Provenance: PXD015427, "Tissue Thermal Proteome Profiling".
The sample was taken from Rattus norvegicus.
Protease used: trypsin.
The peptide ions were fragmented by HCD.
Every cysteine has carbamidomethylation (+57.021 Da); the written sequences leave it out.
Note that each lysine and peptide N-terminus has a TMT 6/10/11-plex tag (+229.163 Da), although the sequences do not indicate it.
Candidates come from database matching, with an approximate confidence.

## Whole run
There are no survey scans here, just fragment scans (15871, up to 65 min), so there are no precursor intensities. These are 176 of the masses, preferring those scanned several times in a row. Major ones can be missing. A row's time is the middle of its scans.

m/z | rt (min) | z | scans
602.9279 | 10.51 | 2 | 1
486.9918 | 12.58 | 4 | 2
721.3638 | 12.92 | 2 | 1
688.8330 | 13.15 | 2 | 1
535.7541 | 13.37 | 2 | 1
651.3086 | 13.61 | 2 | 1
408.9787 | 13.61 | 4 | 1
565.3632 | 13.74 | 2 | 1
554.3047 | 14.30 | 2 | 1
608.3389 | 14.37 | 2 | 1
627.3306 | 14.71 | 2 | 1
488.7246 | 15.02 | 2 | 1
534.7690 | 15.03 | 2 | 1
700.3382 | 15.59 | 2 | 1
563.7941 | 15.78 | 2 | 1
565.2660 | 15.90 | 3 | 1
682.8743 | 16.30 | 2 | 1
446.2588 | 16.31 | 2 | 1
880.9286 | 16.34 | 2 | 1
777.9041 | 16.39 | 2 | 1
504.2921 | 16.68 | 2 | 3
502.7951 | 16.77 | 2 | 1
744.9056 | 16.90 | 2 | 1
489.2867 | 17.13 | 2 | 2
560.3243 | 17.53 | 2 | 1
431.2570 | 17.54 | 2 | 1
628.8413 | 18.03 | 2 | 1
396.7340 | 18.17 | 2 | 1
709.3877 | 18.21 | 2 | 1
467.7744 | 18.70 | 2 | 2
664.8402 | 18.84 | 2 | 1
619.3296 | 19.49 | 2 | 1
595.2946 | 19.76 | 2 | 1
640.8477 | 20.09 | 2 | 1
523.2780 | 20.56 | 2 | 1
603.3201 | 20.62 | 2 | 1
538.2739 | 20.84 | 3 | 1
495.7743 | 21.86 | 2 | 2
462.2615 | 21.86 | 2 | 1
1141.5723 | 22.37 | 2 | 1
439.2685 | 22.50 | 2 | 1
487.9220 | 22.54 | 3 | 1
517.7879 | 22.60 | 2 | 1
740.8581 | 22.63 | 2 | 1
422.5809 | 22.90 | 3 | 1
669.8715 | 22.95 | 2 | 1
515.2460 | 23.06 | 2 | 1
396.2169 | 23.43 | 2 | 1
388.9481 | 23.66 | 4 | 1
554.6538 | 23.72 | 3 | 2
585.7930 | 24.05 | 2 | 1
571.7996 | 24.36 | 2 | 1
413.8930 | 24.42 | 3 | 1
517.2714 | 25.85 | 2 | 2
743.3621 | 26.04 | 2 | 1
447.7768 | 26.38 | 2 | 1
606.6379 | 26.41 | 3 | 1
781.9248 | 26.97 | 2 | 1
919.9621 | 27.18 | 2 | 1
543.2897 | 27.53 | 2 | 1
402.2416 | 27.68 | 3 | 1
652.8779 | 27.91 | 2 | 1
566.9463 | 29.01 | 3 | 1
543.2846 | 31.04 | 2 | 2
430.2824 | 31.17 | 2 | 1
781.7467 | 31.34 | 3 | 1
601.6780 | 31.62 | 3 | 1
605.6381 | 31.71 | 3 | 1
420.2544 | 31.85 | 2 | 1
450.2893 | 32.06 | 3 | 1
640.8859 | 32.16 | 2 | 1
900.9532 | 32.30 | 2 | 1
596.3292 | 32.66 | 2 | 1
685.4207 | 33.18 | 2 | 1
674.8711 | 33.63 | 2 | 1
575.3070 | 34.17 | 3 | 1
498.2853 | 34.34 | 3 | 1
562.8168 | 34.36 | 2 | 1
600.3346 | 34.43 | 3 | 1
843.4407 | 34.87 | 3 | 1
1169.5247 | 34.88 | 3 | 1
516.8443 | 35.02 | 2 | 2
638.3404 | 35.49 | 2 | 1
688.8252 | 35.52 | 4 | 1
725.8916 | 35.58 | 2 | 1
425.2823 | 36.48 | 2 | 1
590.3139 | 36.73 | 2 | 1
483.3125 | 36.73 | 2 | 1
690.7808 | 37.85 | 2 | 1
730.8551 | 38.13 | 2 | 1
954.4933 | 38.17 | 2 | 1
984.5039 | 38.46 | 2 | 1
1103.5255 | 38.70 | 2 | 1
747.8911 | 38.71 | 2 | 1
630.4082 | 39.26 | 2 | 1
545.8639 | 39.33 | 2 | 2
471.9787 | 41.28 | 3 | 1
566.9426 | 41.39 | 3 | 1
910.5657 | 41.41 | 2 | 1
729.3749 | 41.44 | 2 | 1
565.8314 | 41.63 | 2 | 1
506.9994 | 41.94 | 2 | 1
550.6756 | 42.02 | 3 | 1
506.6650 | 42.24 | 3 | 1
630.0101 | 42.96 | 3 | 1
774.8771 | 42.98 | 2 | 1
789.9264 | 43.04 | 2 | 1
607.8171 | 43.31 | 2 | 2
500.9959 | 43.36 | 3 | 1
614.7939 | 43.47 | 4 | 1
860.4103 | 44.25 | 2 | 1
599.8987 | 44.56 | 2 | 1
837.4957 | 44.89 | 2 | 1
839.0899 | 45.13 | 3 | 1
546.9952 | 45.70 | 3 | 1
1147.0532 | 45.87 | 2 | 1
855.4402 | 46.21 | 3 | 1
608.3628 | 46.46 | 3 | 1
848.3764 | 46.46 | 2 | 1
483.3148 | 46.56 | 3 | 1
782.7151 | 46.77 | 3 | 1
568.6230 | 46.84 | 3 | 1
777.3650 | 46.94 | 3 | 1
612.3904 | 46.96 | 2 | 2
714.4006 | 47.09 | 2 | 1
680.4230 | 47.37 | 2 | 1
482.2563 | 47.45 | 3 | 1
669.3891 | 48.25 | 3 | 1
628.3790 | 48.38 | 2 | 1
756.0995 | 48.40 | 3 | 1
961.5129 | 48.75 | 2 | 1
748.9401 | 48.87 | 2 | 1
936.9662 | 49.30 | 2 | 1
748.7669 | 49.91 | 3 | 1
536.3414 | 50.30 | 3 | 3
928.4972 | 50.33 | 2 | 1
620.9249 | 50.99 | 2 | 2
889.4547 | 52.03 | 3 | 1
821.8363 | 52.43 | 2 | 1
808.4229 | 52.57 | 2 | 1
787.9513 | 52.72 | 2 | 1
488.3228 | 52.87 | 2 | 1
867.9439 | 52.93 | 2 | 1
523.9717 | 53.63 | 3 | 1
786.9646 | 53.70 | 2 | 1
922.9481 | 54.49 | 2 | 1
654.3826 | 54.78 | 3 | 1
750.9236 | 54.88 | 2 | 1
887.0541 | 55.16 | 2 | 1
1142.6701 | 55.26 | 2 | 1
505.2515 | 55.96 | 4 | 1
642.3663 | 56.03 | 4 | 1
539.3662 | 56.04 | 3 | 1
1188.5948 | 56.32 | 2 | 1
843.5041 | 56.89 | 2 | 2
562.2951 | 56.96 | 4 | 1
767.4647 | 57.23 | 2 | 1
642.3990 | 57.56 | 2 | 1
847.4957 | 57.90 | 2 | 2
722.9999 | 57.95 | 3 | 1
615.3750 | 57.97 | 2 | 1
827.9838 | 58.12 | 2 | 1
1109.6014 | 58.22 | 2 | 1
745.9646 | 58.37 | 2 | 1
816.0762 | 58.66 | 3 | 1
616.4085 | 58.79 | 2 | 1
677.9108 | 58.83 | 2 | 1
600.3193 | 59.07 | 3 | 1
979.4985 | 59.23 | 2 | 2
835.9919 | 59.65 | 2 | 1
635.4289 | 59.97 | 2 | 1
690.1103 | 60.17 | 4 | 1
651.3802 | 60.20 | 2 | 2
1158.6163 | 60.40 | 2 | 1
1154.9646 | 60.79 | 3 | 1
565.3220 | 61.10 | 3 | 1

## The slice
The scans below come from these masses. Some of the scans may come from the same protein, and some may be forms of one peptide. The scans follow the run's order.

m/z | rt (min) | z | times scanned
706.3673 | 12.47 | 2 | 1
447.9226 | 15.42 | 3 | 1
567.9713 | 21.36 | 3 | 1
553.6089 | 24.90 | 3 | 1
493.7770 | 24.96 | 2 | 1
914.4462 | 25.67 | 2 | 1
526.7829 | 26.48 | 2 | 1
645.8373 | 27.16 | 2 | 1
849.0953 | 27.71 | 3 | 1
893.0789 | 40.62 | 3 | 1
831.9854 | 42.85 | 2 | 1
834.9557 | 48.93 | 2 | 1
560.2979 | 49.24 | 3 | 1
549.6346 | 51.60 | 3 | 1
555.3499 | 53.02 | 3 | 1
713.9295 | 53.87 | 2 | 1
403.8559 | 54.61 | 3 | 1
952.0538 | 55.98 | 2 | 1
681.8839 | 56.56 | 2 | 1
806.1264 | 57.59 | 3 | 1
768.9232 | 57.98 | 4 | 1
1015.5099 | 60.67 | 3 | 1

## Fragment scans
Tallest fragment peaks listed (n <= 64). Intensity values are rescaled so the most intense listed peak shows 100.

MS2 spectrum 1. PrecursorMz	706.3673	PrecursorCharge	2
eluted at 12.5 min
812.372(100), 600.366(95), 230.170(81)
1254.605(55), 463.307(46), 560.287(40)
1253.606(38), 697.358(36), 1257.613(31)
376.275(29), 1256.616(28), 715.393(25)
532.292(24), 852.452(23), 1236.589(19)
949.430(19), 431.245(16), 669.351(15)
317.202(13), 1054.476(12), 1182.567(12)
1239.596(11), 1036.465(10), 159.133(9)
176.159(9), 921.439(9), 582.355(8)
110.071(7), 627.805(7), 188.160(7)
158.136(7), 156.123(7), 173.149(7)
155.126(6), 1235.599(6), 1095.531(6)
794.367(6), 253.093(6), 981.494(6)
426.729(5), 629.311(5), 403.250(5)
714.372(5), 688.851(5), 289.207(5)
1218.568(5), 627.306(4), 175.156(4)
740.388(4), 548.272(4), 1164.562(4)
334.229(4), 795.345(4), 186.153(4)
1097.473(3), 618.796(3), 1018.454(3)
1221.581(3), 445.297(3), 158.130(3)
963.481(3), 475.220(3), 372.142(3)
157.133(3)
Proposed sequence: SNEHDHSK, 99%
Protein: Peptidyl-prolyl cis-trans isomerase G (Ppig, O55035)
Fragment annotation:
110.071 imm(H)
230.170 tag ion
253.093 int. HD
289.207 a(1)
317.202 b(1)
376.275 y(1)
403.250 a(2)
426.729 y(5)++
431.245 b(2)
445.297 y(2)-H2O
463.307 y(2)
475.220 b(6)++
532.292 a(3)
548.272 y(7)++
560.287 b(3)
582.355 y(3)-H2O
600.366 y(3)
715.393 y(4)
794.367 b(5)-H2O
795.345 b(5)-NH3
812.372 b(5)
852.452 y(5)
921.439 a(6)
949.430 b(6)
963.481 y(6)-H2O
981.494 y(6)
1018.454 b(7)-H2O
1036.465 b(7)
1095.531 y(7)

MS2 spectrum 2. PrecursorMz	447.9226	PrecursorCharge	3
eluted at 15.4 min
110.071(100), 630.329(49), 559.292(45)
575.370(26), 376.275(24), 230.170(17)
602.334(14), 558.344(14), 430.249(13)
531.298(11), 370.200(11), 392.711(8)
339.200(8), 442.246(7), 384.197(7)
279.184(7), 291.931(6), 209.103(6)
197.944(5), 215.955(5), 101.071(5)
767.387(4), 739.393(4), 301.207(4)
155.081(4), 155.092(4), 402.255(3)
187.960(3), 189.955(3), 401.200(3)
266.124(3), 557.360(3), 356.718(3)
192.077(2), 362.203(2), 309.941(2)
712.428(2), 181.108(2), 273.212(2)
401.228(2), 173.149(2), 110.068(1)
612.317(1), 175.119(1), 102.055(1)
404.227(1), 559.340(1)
Proposed sequence: AEEAHQAK, 99%
Protein: Vav guanine nucleotide exchange factor 3 (Vav3, F1LWB1)
Fragment annotation:
101.071 imm(Q)
102.055 imm(E)
110.071 imm(H)
181.108 int. AH-CO
209.103 int. AH
230.170 tag ion
266.124 int. HQ
273.212 a(1)
301.207 b(1)
356.718 y(4)++
376.275 y(1)
384.197 b(5)++
402.255 a(2)
430.249 b(2)
442.246 parent-NH3+++
531.298 a(3)
557.360 y(3)-H2O
558.344 y(3)-NH3
559.292 b(3)
575.370 y(3)
602.334 a(4)
612.317 b(4)-H2O
630.329 b(4)
712.428 y(4)
739.393 a(5)
767.387 b(5)

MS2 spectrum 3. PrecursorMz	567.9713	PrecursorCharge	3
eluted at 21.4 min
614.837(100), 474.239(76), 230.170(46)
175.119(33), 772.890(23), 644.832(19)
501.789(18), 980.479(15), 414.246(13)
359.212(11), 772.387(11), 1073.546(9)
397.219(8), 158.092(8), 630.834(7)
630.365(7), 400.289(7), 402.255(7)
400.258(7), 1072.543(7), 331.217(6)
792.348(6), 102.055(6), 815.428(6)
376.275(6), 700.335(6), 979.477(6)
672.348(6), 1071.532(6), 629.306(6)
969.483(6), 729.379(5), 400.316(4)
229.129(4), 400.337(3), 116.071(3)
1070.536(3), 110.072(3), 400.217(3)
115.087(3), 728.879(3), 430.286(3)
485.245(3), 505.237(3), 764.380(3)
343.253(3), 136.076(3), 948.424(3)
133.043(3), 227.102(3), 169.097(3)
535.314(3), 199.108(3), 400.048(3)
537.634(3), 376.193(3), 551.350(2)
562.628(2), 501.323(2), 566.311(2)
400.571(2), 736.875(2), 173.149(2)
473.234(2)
Proposed sequence: EDPECAKPAAR, 99%
Protein: Complement C3 (C3, P01026)
Fragment annotation:
102.055 imm(E)
133.043 imm(C(cam))
158.092 y(1)-NH3
169.097 int. PA
175.119 y(1)
199.108 int. PE-CO
227.102 int. PE
229.129 y(2)-NH3
230.170 tag ion
331.217 a(1)
359.212 b(1)
397.219 y(4)-NH3
414.246 y(4)
474.239 b(2)
501.789 y(7)++
566.311 y(8)++
614.837 y(9)++
644.832 b(7)++
672.348 y(10)++
700.335 b(4)
728.879 b(9)++
729.379 b(9)++ 13C
815.428 int. PECAK
Probable second peptide in the scan: LSAEENSR (2+, m/z 567.80): y(3) 376.193, b(2) 430.286, b(3) 501.323, y(4) 505.237, b(4) 630.365, y(7) 792.348

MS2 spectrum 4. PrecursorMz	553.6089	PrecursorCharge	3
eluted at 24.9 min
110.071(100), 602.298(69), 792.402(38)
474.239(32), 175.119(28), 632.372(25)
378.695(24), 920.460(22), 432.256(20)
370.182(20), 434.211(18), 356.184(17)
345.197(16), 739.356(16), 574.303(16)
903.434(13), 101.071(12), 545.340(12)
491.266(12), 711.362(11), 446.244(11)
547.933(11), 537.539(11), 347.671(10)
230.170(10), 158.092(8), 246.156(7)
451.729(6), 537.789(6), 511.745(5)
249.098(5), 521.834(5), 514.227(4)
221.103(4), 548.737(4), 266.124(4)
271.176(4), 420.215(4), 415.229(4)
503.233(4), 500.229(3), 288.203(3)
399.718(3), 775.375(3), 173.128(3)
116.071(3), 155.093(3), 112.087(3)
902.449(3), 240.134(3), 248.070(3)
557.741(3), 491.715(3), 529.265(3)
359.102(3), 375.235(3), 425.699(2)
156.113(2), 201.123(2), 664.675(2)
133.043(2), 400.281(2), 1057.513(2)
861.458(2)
Proposed sequence: DEQHQCSLGSLR, 99%
Protein: Extended synaptotagmin 2 (Esyt2, A0ABK0L8J3)
Fragment annotation:
101.071 imm(Q)
110.071 imm(H)
112.087 imm(R-NH3)
133.043 imm(C(cam))
158.092 y(1)-NH3
173.128 int. SL-CO
175.119 y(1)
201.123 int. SL
230.170 tag ion
248.070 int. CS
266.124 int. QH
271.176 y(2)-NH3
288.203 y(2)
345.197 b(1)
370.182 b(4)++
375.235 y(3)
415.229 y(4)-NH3
425.699 b(5)-NH3++
432.256 y(4)
434.211 b(5)++
446.244 a(2)
451.729 y(8)-H2O++
474.239 b(2)
514.227 b(6)++
529.265 y(9)++
545.340 y(5)
547.933 parent-NH3+++
548.737 b(7)-H2O++
557.741 b(7)++
574.303 a(3)
602.298 b(3)
632.372 y(6)
711.362 a(4)
739.356 b(4)
775.375 y(7)-NH3
792.402 y(7)
902.449 y(8)-H2O
903.434 y(8)-NH3
920.460 y(8)
1057.513 y(9)

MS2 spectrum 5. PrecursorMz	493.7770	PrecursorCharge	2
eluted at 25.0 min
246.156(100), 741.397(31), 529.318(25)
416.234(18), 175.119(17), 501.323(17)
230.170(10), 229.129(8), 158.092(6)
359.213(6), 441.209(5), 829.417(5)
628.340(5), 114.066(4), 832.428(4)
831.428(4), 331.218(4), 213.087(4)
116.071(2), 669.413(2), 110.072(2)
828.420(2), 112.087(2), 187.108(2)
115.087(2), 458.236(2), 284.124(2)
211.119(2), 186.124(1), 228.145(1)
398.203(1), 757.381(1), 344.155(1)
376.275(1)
Proposed sequence: EGIPDAR, 98%
Protein: Complement C3 (C3, P01026)
Fragment annotation:
112.087 imm(R-NH3)
158.092 y(1)-NH3
175.119 y(1)
213.087 int. PD
228.145 y(2)-H2O
229.129 y(2)-NH3
230.170 tag ion
246.156 y(2)
284.124 int. PDA
331.218 a(1)
344.155 y(3)-NH3
359.213 b(1)
416.234 b(2)
441.209 y(4)-NH3
458.236 y(4)
501.323 a(3)
529.318 b(3)
628.340 y(6)
741.397 b(5)

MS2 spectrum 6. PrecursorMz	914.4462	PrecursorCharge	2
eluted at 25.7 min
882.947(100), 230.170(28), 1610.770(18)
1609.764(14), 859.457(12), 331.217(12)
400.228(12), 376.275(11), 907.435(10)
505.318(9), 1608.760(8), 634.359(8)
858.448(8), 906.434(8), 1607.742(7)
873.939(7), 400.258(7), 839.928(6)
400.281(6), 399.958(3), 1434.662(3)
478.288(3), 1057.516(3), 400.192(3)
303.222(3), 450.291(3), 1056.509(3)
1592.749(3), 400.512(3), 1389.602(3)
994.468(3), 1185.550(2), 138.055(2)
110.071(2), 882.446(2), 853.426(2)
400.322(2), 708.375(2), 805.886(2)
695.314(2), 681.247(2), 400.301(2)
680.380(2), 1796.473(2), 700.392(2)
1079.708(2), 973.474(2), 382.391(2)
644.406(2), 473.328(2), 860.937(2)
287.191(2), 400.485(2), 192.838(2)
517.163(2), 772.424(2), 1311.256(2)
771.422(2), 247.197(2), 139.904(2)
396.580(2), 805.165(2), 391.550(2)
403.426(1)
Proposed sequence: TFTEM[+15.9949]DSHEEK, 99%
Protein: Coatomer subunit delta (Arcn1, Q66H80)
Fragment annotation:
110.071 imm(H)
230.170 tag ion
303.222 a(1)
331.217 b(1)
376.275 y(1)
450.291 a(2)
478.288 b(2)
505.318 y(2)
634.359 y(3)
680.380 a(4)
708.375 b(4)
771.422 y(4)
858.448 y(5)
882.446 parent-CH4SO++
906.434 b(6)-CH4SO
973.474 y(6)
1056.509 y(7)-CH4SO
1057.516 y(7)-CH4SO 13C
1185.550 y(8)-CH4SO

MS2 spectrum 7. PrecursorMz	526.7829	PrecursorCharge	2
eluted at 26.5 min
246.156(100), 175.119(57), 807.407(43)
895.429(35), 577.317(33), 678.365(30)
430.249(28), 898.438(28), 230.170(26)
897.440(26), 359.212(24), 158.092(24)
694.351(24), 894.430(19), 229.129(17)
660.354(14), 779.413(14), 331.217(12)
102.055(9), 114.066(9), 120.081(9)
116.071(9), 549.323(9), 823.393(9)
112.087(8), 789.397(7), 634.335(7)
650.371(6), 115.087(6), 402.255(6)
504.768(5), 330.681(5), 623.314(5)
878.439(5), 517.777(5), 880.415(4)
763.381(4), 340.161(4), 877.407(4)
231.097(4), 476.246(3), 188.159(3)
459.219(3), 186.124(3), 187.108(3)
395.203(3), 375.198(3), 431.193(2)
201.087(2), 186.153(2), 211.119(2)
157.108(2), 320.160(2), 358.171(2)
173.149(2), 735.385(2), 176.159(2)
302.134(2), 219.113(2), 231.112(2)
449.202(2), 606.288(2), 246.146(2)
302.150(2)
Proposed sequence: EAFTEAR, 99%
Protein: Integrin alpha-1 (Itga1, P18614)
Fragment annotation:
102.055 imm(E)
112.087 imm(R-NH3)
120.081 imm(F)
157.108 y(1)-H2O
158.092 y(1)-NH3
175.119 y(1)
201.087 int. EA
219.113 int. AF
229.129 y(2)-NH3
230.170 tag ion
231.097 int. TE
246.156 y(2)
302.134 int. TEA
302.150 int. AFT-H2O
320.160 int. AFT
331.217 a(1)
358.171 y(3)-NH3
359.212 b(1)
375.198 y(3)
402.255 a(2)
430.249 b(2)
449.202 int. AFTE
459.219 y(4)-NH3
476.246 y(4)
517.777 parent-H2O++
549.323 a(3)
577.317 b(3)
606.288 y(5)-NH3
623.314 y(5)
650.371 a(4)
660.354 b(4)-H2O
678.365 b(4)
694.351 y(6)
779.413 a(5)
789.397 b(5)-H2O
807.407 b(5)
878.439 b(6)

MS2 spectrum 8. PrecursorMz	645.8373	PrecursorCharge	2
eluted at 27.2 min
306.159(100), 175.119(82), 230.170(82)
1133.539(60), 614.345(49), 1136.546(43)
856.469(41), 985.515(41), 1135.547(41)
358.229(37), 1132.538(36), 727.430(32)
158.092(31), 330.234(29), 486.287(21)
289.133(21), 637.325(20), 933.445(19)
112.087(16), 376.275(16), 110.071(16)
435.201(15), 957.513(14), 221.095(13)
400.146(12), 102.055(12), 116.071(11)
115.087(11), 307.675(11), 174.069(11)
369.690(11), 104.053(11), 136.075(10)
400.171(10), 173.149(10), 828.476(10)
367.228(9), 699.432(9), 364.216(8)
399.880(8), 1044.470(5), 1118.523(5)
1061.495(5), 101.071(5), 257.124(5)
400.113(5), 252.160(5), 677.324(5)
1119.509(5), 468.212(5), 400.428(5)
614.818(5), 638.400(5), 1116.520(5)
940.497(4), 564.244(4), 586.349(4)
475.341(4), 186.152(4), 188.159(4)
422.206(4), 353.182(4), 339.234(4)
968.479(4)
Proposed sequence: QQQLEEMR, 99%
Protein: Afadin (Afdn, O35889)
Fragment annotation:
101.071 imm(Q)
102.055 imm(E)
104.053 imm(M)
112.087 imm(R-NH3)
158.092 y(1)-NH3
175.119 y(1)
230.170 tag ion
257.124 int. QQ
289.133 y(2)-NH3
306.159 y(2)
330.234 a(1)
358.229 b(1)
435.201 y(3)
486.287 b(2)
564.244 y(4)
586.349 a(3)
614.345 b(3)
637.325 parent-NH3++
677.324 y(5)
699.432 a(4)
727.430 b(4)
828.476 a(5)
856.469 b(5)
933.445 y(7)
957.513 a(6)
968.479 b(6)-NH3
985.515 b(6)

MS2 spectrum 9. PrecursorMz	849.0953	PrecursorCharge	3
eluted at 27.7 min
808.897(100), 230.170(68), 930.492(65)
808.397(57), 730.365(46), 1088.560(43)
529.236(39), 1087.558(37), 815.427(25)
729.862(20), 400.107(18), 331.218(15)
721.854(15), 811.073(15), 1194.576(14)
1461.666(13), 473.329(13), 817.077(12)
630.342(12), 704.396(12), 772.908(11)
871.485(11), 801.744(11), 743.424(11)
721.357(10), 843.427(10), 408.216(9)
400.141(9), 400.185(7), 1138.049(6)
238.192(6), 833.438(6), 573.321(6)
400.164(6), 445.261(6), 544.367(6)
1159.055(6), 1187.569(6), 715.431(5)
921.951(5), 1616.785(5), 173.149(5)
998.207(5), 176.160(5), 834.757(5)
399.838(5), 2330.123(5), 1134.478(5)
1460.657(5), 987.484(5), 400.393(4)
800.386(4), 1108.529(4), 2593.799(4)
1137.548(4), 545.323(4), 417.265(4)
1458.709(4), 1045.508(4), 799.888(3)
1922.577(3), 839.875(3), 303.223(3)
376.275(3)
Proposed sequence: TNQGLQTDQREDPECAKP, 99%
Protein: Complement C3 (C3, P01026)
Fragment annotation:
230.170 tag ion
303.223 a(1)
331.218 b(1)
408.216 y(5)-H2O++
417.265 a(2)
445.261 b(2)
473.329 y(2)
529.236 int. DQRE
544.367 y(3)
545.323 a(3)
573.321 b(3)
630.342 b(4)
704.396 y(4)
715.431 a(5)
721.357 y(10)-NH3++
721.854 y(10)-NH3++ 13C
729.862 y(10)++
743.424 b(5)
799.888 b(12)-NH3++
800.386 b(12)-NH3++ 13C
808.397 b(12)++
808.897 b(12)++ 13C
815.427 y(5)-H2O
833.438 y(5)
843.427 parent-NH3+++
871.485 b(6)
930.492 y(6)
1087.558 b(8)
1088.560 b(8) 13C
1458.709 y(10)

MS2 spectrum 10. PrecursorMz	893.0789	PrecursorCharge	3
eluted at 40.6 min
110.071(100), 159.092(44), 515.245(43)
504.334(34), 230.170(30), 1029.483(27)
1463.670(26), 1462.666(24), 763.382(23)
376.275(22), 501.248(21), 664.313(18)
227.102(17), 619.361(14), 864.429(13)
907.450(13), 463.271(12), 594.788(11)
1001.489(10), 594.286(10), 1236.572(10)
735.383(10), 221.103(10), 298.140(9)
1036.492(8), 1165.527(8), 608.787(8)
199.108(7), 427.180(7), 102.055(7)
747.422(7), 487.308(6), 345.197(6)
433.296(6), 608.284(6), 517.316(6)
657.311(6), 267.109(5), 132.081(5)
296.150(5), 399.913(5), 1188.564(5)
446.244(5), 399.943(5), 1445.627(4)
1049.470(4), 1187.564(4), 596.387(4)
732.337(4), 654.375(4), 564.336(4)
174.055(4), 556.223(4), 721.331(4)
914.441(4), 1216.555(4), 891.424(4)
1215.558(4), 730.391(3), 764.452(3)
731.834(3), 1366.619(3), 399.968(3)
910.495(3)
Proposed sequence: DTW[+31.9898]VEHWPEAEECQDQK, 90%
Protein: a variant or close relative of Complement C3 (C3, P01026)
Fragment annotation:
102.055 imm(E)
110.071 imm(H)
159.092 imm(W)
199.108 int. PE-CO
227.102 int. PE
230.170 tag ion
267.109 int. EH
298.140 int. PEA
345.197 b(1)
376.275 y(1)
427.180 int. PEAE
446.244 b(2)
487.308 y(2)-NH3
504.334 y(2)
515.245 b(6)++
556.223 int. PEAEE
608.284 b(7)++
608.787 b(7)++ 13C
619.361 y(3)
664.313 b(3)
721.331 b(9)++
730.391 y(4)-NH3
731.834 y(10)++
732.337 y(10)++ 13C
735.383 a(4)
747.422 y(4)
763.382 b(4)
907.450 y(5)
1001.489 a(6)
1029.483 b(6)
1036.492 y(6)
1165.527 y(7)
1187.564 a(7)
1188.564 a(7) 13C
1215.558 b(7)
1216.555 b(7) 13C
1236.572 y(8)
1445.627 y(10)-NH3
1462.666 y(10)
1463.670 y(10) 13C

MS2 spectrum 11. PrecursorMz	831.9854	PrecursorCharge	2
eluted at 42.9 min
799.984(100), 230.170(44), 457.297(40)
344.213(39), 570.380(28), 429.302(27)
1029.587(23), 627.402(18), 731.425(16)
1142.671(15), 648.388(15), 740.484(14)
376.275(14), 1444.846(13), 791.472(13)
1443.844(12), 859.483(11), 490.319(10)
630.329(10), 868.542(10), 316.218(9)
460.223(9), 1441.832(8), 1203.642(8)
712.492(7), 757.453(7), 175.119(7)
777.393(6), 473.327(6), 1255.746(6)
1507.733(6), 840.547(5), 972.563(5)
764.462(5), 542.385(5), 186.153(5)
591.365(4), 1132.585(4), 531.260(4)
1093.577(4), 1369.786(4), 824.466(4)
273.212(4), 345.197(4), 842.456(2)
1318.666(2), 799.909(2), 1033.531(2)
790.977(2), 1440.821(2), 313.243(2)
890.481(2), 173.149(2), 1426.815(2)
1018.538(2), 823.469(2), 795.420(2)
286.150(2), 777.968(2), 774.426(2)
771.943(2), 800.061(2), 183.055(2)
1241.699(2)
Proposed sequence: NIIGLQM[+15.9949]GTNK, 99%
Protein: Calponin-1 (Cnn1, Q08290)
Fragment annotation:
230.170 tag ion
316.218 a(1)
344.213 b(1)
376.275 y(1)
429.302 a(2)
457.297 b(2)
490.319 y(2)
542.385 a(3)
570.380 b(3)
591.365 y(3)
627.402 b(4)
648.388 y(4)
712.492 a(5)
731.425 y(5)-CH4SO
740.484 b(5)
795.420 y(5)
799.984 parent-CH4SO++
823.469 parent-NH3++
840.547 a(6)
859.483 y(6)-CH4SO
868.542 b(6)
972.563 y(7)-CH4SO
1029.587 y(8)-CH4SO
1093.577 y(8)
1142.671 y(9)-CH4SO
Probable second peptide in the scan: DDAVFLQNEVQR (2+, m/z 831.94): y(1) 175.119, b(2) 460.223, b(3) 531.260, b(4) 630.329, b(5) 777.393, b(6) 890.481, b(7) 1018.538, b(8) 1132.585, y(10) 1203.642, y(11) 1318.666

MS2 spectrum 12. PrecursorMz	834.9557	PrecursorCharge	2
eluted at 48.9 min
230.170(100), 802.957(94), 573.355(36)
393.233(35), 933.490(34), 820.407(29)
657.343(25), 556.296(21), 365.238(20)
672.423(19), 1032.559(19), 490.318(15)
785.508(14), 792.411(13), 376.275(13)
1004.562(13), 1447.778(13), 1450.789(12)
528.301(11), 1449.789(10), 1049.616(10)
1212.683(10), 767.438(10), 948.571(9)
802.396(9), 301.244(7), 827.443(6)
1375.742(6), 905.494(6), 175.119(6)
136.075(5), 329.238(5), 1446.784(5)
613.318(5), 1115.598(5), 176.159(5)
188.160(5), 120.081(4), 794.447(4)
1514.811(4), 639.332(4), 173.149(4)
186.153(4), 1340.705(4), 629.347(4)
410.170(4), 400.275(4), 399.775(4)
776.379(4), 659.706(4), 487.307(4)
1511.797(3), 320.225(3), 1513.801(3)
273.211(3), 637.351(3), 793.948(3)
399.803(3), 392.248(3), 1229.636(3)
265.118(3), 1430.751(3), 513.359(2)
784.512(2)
Proposed sequence: YYTYLVM[+15.9949]NK, 99%
Protein: Complement C3 (C3, P01026)
Fragment annotation:
136.075 imm(Y)
230.170 tag ion
365.238 a(1)
376.275 y(1)
393.233 b(1)
490.318 y(2)
528.301 a(2)
556.296 b(2)
573.355 y(3)-CH4SO
629.347 a(3)
637.351 y(3)
639.332 b(3)-H2O
657.343 b(3)
672.423 y(4)-CH4SO
785.508 y(5)-CH4SO
792.411 a(4)
802.396 b(4)-H2O
802.957 parent-CH4SO++
820.407 b(4)
905.494 a(5)
933.490 b(5)
948.571 y(6)-CH4SO
1004.562 a(6)
1032.559 b(6)
1049.616 y(7)-CH4SO
1115.598 b(7)-CH4SO
1212.683 y(8)-CH4SO
1229.636 b(8)-CH4SO

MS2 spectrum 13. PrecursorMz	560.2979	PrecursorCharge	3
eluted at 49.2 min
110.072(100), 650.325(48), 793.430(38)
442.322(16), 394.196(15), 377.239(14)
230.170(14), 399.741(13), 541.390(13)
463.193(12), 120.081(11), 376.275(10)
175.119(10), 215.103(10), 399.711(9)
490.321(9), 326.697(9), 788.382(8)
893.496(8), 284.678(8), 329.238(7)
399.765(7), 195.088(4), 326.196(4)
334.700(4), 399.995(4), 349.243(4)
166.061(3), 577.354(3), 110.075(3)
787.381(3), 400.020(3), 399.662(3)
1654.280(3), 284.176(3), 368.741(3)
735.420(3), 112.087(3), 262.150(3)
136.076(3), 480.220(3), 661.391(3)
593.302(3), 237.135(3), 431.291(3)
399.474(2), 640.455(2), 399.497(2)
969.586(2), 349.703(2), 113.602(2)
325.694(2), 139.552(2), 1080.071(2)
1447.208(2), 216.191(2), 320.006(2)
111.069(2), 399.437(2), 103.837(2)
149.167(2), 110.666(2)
Proposed sequence: FISTDVHGIW[+31.9898]SR, 90%
Protein: Ubiquitin-like modifier activating enzyme 6 (Uba6, A0ABK0LTY5)
Fragment annotation:
110.072 imm(H)
112.087 imm(R-NH3)
120.081 imm(F)
175.119 y(1)
195.088 int. HG
215.103 int. DV
230.170 tag ion
237.135 int. VH
262.150 y(2)
349.243 a(1)
377.239 b(1)
394.196 y(6)++
463.193 y(3)-NH3
480.220 y(3)
490.321 b(2)
577.354 b(3)
593.302 y(4)
650.325 y(5)
787.381 y(6)
793.430 b(5)

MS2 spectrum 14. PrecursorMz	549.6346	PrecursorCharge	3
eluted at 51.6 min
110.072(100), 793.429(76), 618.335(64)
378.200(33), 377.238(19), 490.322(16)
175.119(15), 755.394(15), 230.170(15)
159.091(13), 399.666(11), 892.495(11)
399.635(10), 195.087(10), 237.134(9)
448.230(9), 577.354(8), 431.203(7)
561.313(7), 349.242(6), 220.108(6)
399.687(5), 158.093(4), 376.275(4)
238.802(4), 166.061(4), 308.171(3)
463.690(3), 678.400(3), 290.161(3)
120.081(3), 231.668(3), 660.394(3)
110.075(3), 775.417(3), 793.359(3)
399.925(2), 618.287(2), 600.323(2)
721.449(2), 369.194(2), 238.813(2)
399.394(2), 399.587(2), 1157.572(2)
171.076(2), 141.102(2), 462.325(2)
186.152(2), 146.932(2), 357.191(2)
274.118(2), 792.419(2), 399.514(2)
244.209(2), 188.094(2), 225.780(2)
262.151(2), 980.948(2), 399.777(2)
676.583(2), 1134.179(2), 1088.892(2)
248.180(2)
Against scan 13, the neutral mass is about 31.99 Da lighter. Recurring here: that scan's b(1), b(2), b(3), b(5), y(1) and y(2). Shifted by that mass, divided by the ion's charge: that scan's y(3) to 448.230, y(4) to 561.313, y(5) to 618.335, y(6) to 755.394, y(6)++ to 378.200.
Proposed sequence: FISTDVHGIWSR, 99%
Protein: Ubiquitin-like modifier activating enzyme 6 (Uba6, A0ABK0LTY5)
Fragment annotation:
110.072 imm(H)
120.081 imm(F)
158.093 y(1)-NH3
159.091 imm(W)
175.119 y(1)
195.087 int. HG
230.170 tag ion
237.134 int. VH
262.151 y(2)
274.118 int. WS
308.171 int. HGI
349.242 a(1)
357.191 int. GIW
369.194 y(6)-H2O++
377.238 b(1)
378.200 y(6)++
431.203 y(3)-NH3
448.230 y(3)
462.325 a(2)
490.322 b(2)
561.313 y(4)
577.354 b(3)
618.335 y(5)
660.394 b(4)-H2O
678.400 b(4)
755.394 y(6)
775.417 b(5)-H2O
793.429 b(5)
892.495 b(6)
1157.572 y(10)

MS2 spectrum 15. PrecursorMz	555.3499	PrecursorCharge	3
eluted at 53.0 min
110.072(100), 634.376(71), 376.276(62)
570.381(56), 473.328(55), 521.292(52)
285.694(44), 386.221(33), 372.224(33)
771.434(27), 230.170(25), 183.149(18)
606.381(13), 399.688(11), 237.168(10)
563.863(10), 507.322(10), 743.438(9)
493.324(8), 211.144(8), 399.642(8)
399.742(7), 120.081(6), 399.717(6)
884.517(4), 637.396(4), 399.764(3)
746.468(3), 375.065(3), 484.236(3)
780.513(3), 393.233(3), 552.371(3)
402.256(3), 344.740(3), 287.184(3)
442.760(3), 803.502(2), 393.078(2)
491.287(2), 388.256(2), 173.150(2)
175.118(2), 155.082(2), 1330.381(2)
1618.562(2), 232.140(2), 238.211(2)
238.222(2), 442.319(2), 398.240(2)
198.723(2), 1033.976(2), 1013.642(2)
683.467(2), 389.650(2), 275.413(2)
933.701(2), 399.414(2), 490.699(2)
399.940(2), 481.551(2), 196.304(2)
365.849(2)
Proposed sequence: YQIHIPLPPK, 99%
Protein: 26S proteasome regulatory subunit 7 (Psmc2, Q63347)
Fragment annotation:
110.072 imm(H)
183.149 int. IP-CO
211.144 int. IP
230.170 tag ion
237.168 y(2)++
285.694 y(3)++
376.276 y(1)
386.221 b(4)++
393.233 b(1)
442.760 b(5)++
473.328 y(2)
491.287 b(6)++
507.322 y(7)-NH3++
521.292 b(2)
552.371 y(3)-H2O
563.863 y(8)-NH3++
570.381 y(3)
606.381 a(3)
634.376 b(3)
683.467 y(4)
743.438 a(4)
771.434 b(4)
780.513 y(5)
884.517 b(5)
1013.642 y(7)-NH3

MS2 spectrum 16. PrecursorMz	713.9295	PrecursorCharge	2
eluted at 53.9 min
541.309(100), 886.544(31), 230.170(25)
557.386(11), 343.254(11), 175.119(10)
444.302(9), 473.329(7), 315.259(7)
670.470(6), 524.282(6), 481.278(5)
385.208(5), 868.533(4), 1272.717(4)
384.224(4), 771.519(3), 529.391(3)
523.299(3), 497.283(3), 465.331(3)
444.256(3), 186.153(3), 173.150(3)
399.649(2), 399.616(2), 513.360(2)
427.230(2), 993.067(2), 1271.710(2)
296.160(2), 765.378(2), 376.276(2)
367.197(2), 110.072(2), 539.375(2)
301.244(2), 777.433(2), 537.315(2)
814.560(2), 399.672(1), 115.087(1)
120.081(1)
Proposed sequence: LTLLTDPPTAR, 99%
Protein: Vacuolar protein sorting-associated protein 11 homolog (Vps11, D3ZTB4)
Fragment annotation:
175.119 y(1)
230.170 tag ion
296.160 int. PPT
315.259 a(1)
343.254 b(1)
367.197 int. PPTA
427.230 y(4)-NH3
444.256 y(4)
444.302 b(2)
523.299 y(5)-H2O
524.282 y(5)-NH3
529.391 a(3)
539.375 b(3)-H2O
541.309 y(5)
557.386 b(3)
670.470 b(4)
771.519 b(5)
868.533 b(6)-H2O
886.544 b(6)

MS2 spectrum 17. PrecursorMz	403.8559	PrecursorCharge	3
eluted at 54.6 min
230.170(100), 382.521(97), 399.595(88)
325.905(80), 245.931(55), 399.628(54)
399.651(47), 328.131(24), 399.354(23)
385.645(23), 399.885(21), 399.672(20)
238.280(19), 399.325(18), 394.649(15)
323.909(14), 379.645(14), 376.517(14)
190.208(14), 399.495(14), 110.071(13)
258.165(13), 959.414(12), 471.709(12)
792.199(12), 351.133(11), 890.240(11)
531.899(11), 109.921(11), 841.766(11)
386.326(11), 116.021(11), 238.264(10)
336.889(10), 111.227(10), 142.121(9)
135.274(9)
Proposed sequence: not identified

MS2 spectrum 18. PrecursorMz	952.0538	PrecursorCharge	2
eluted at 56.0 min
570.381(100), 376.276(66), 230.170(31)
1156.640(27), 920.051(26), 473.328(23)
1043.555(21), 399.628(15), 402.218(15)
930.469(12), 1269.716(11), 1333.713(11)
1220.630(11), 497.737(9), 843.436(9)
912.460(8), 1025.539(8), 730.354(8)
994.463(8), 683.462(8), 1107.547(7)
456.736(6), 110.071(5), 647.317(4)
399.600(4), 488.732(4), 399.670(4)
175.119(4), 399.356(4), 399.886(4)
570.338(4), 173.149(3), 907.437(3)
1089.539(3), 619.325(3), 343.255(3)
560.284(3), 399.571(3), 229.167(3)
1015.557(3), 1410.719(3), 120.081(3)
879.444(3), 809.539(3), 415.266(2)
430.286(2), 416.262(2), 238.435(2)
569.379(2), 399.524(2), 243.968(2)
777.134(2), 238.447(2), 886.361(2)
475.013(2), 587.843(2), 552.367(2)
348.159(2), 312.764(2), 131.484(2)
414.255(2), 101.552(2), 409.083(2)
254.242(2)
Proposed sequence: GN[+0.9840]GTSM[+15.9949]ISLIIPPK, 98%
Protein: Eukaryotic peptide chain release factor subunit 1 (Etf1, Q5U2Q7)
Fragment annotation:
230.170 tag ion
348.159 int. SM[+15.9949]I
376.276 y(1)
402.218 b(2)
473.328 y(2)
552.367 y(3)-H2O
560.284 b(4)
570.381 y(3)
619.325 a(5)
647.317 b(5)
683.462 y(4)
730.354 b(6)-CH4SO
843.436 b(7)-CH4SO
879.444 a(7)
907.437 b(7)
920.051 parent-CH4SO++
930.469 b(8)-CH4SO
994.463 b(8)
1043.555 b(9)-CH4SO
1089.539 b(9)-H2O
1107.547 b(9)
1156.640 b(10)-CH4SO
1220.630 b(10)
1269.716 b(11)-CH4SO
1333.713 b(11)

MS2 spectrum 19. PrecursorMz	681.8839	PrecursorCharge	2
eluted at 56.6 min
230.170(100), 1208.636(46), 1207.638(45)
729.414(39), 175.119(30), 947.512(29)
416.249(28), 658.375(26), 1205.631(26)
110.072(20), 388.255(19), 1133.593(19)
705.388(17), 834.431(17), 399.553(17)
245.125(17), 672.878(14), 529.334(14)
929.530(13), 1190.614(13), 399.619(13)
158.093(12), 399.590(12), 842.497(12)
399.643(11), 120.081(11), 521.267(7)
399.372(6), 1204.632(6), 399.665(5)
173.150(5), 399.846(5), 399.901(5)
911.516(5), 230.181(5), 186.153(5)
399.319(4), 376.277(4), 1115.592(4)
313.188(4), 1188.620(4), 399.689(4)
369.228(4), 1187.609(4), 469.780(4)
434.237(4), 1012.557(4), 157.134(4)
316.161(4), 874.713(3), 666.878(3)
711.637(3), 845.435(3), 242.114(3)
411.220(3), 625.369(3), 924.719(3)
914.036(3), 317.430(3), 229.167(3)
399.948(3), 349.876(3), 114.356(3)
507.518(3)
Proposed sequence: WLEALSTASR, 99%
Protein: FYVE, RhoGEF and PH domain-containing protein 3 (Fgd3, A6J6W8)
Fragment annotation:
158.093 y(1)-NH3
175.119 y(1)
230.170 tag ion
245.125 y(2)-NH3
316.161 y(3)-NH3
388.255 a(1)
416.249 b(1)
434.237 y(4)
521.267 y(5)
529.334 b(2)
658.375 b(3)
672.878 parent-H2O++
705.388 y(7)
729.414 b(4)
834.431 y(8)
842.497 b(5)
911.516 b(6)-H2O
929.530 b(6)
947.512 y(9)
1012.557 b(7)-H2O

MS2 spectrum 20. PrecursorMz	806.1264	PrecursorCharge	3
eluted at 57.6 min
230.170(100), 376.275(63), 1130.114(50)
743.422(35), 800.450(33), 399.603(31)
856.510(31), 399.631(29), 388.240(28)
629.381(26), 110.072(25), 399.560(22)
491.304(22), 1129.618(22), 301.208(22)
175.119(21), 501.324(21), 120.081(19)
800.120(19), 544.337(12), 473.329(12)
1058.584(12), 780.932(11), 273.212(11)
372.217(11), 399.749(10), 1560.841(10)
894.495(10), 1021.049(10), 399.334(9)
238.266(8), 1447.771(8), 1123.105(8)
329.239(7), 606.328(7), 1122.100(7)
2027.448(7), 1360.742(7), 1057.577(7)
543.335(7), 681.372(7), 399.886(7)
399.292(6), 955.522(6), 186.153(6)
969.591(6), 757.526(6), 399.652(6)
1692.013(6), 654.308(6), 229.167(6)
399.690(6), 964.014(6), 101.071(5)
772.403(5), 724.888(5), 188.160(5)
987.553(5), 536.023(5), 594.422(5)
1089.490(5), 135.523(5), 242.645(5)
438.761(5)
Proposed sequence: ASLQNLLSASQAQLRDDK, 99%
Protein: Fumarylacetoacetase (Fah, P25093)
Fragment annotation:
101.071 imm(Q)
230.170 tag ion
273.212 a(1)
301.208 b(1)
376.275 y(1)
388.240 b(2)
473.329 a(3)
491.304 y(2)
501.324 b(3)
606.328 y(3)
629.381 b(4)
743.422 b(5)
780.932 y(12)++
800.120 parent-H2O+++
800.450 parent-NH3+++
856.510 b(6)
894.495 y(14)++
969.591 b(7)
1021.049 b(17)++
1057.577 y(7)-NH3
1058.584 y(17)++
1360.742 y(10)
1447.771 y(11)

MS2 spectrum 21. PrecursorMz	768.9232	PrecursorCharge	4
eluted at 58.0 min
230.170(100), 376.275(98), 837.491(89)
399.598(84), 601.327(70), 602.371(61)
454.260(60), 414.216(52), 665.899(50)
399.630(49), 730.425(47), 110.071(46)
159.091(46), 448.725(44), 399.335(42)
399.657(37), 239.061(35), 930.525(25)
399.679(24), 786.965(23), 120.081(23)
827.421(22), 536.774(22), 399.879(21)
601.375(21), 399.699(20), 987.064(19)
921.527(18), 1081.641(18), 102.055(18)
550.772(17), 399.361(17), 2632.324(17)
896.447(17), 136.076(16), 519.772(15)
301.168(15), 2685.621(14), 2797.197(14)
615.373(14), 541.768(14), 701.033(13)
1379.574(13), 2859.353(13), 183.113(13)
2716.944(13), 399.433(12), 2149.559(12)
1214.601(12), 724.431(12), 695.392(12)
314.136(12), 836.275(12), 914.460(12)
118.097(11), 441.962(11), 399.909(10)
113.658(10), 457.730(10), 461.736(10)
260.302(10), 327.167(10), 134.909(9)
Proposed sequence: SHFPESWLWTIEELKEPEK, 99%
Protein: Complement C3 (C3, P01026)
Fragment annotation:
102.055 imm(E)
110.071 imm(H)
120.081 imm(F)
159.091 imm(W)
230.170 tag ion
301.168 b(3)++
314.136 int. PES
376.275 y(1)
414.216 b(5)++
448.725 b(6)-H2O++
454.260 b(2)
457.730 b(6)++
541.768 b(7)-H2O++
550.772 b(7)++
601.327 b(3)
601.375 y(6)++
602.371 y(3)
665.899 y(7)++
730.425 y(8)++
786.965 y(9)++
827.421 b(5)
837.491 y(10)++
896.447 b(6)-H2O
914.460 b(6)
921.527 y(11)-H2O++
930.525 y(11)++
987.064 y(12)++

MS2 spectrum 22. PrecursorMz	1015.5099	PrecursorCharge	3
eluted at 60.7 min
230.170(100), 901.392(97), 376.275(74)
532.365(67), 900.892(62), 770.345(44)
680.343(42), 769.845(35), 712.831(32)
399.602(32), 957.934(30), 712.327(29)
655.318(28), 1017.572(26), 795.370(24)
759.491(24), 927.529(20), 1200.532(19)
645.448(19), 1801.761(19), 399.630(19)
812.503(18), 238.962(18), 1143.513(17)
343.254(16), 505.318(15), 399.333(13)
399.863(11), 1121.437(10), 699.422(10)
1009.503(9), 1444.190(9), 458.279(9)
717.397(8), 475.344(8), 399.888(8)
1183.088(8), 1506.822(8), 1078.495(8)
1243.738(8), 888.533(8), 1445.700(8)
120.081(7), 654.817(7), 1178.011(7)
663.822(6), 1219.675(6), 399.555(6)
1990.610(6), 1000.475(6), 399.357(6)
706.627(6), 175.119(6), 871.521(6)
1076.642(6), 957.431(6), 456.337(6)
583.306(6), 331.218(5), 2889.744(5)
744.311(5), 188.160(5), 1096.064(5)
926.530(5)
Proposed sequence: TSFDDRLEDDDFDLIEENLGVK selected as M+1, 45%; anything else, 55%
Protein: SPT6 homolog, histone chaperone and transcription elongation factor (Supt6h, F1LR36), if the peptide is right
Fragment annotation:
120.081 imm(F)
230.170 tag ion
331.218 b(1)
376.275 y(1)
475.344 y(2)
532.365 y(3)
645.448 y(4)
654.817 b(9)++
655.318 b(9)++ 13C
680.343 b(4)
712.327 b(10)++
712.831 b(10)++ 13C
759.491 y(5)
769.845 b(11)++
770.345 b(11)++ 13C
795.370 b(5)
888.533 y(6)
900.892 b(13)++
901.392 b(13)++ 13C
957.431 b(14)++
957.934 b(14)++ 13C
1009.503 parent-NH3+++
1017.572 y(7)
1078.495 b(16)++
1243.738 y(9)

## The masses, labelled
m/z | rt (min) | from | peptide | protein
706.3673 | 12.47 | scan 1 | SNEHDHSK | Ppig
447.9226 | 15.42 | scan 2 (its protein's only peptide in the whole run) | AEEAHQAK | Vav3 (rests on one peptide)
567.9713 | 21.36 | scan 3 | EDPECAKPAAR | C3
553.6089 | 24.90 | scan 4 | DEQHQCSLGSLR | Esyt2
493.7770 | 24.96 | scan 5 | EGIPDAR | C3
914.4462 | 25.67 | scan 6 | TFTEM[+15.9949]DSHEEK | Arcn1
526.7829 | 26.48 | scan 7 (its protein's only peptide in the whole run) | EAFTEAR | Itga1 (rests on one peptide)
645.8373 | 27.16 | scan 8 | QQQLEEMR | Afdn
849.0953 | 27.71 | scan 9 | TNQGLQTDQREDPECAKP | C3
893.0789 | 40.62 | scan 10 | DTW[+31.9898]VEHWPEAEECQDQK | a variant or close relative of C3
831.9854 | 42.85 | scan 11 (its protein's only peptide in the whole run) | NIIGLQM[+15.9949]GTNK | Cnn1 (rests on one peptide)
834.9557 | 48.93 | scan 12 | YYTYLVM[+15.9949]NK | C3
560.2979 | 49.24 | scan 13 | FISTDVHGIW[+31.9898]SR | Uba6
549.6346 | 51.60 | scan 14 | FISTDVHGIWSR | Uba6
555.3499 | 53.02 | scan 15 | YQIHIPLPPK | Psmc2
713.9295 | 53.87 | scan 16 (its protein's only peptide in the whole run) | LTLLTDPPTAR | Vps11 (rests on one peptide)
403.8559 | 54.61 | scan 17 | unlabelled | -
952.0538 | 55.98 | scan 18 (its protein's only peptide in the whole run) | GN[+0.9840]GTSM[+15.9949]ISLIIPPK | Etf1 (rests on one peptide)
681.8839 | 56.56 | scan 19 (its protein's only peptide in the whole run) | WLEALSTASR | Fgd3 (rests on one peptide)
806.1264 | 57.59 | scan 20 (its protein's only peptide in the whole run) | ASLQNLLSASQAQLRDDK | Fah (rests on one peptide)
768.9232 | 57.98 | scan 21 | SHFPESWLWTIEELKEPEK | C3
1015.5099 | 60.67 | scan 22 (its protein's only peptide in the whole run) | TSFDDRLEDDDFDLIEENLGVK selected as M+1 (only a guess) | Supt6h, if the peptide is right (rests on one peptide)

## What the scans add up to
- Scans 3, 5, 9, 10, 12 and 21: 6 peptides of Complement C3 (C3, P01026) or of its close relatives.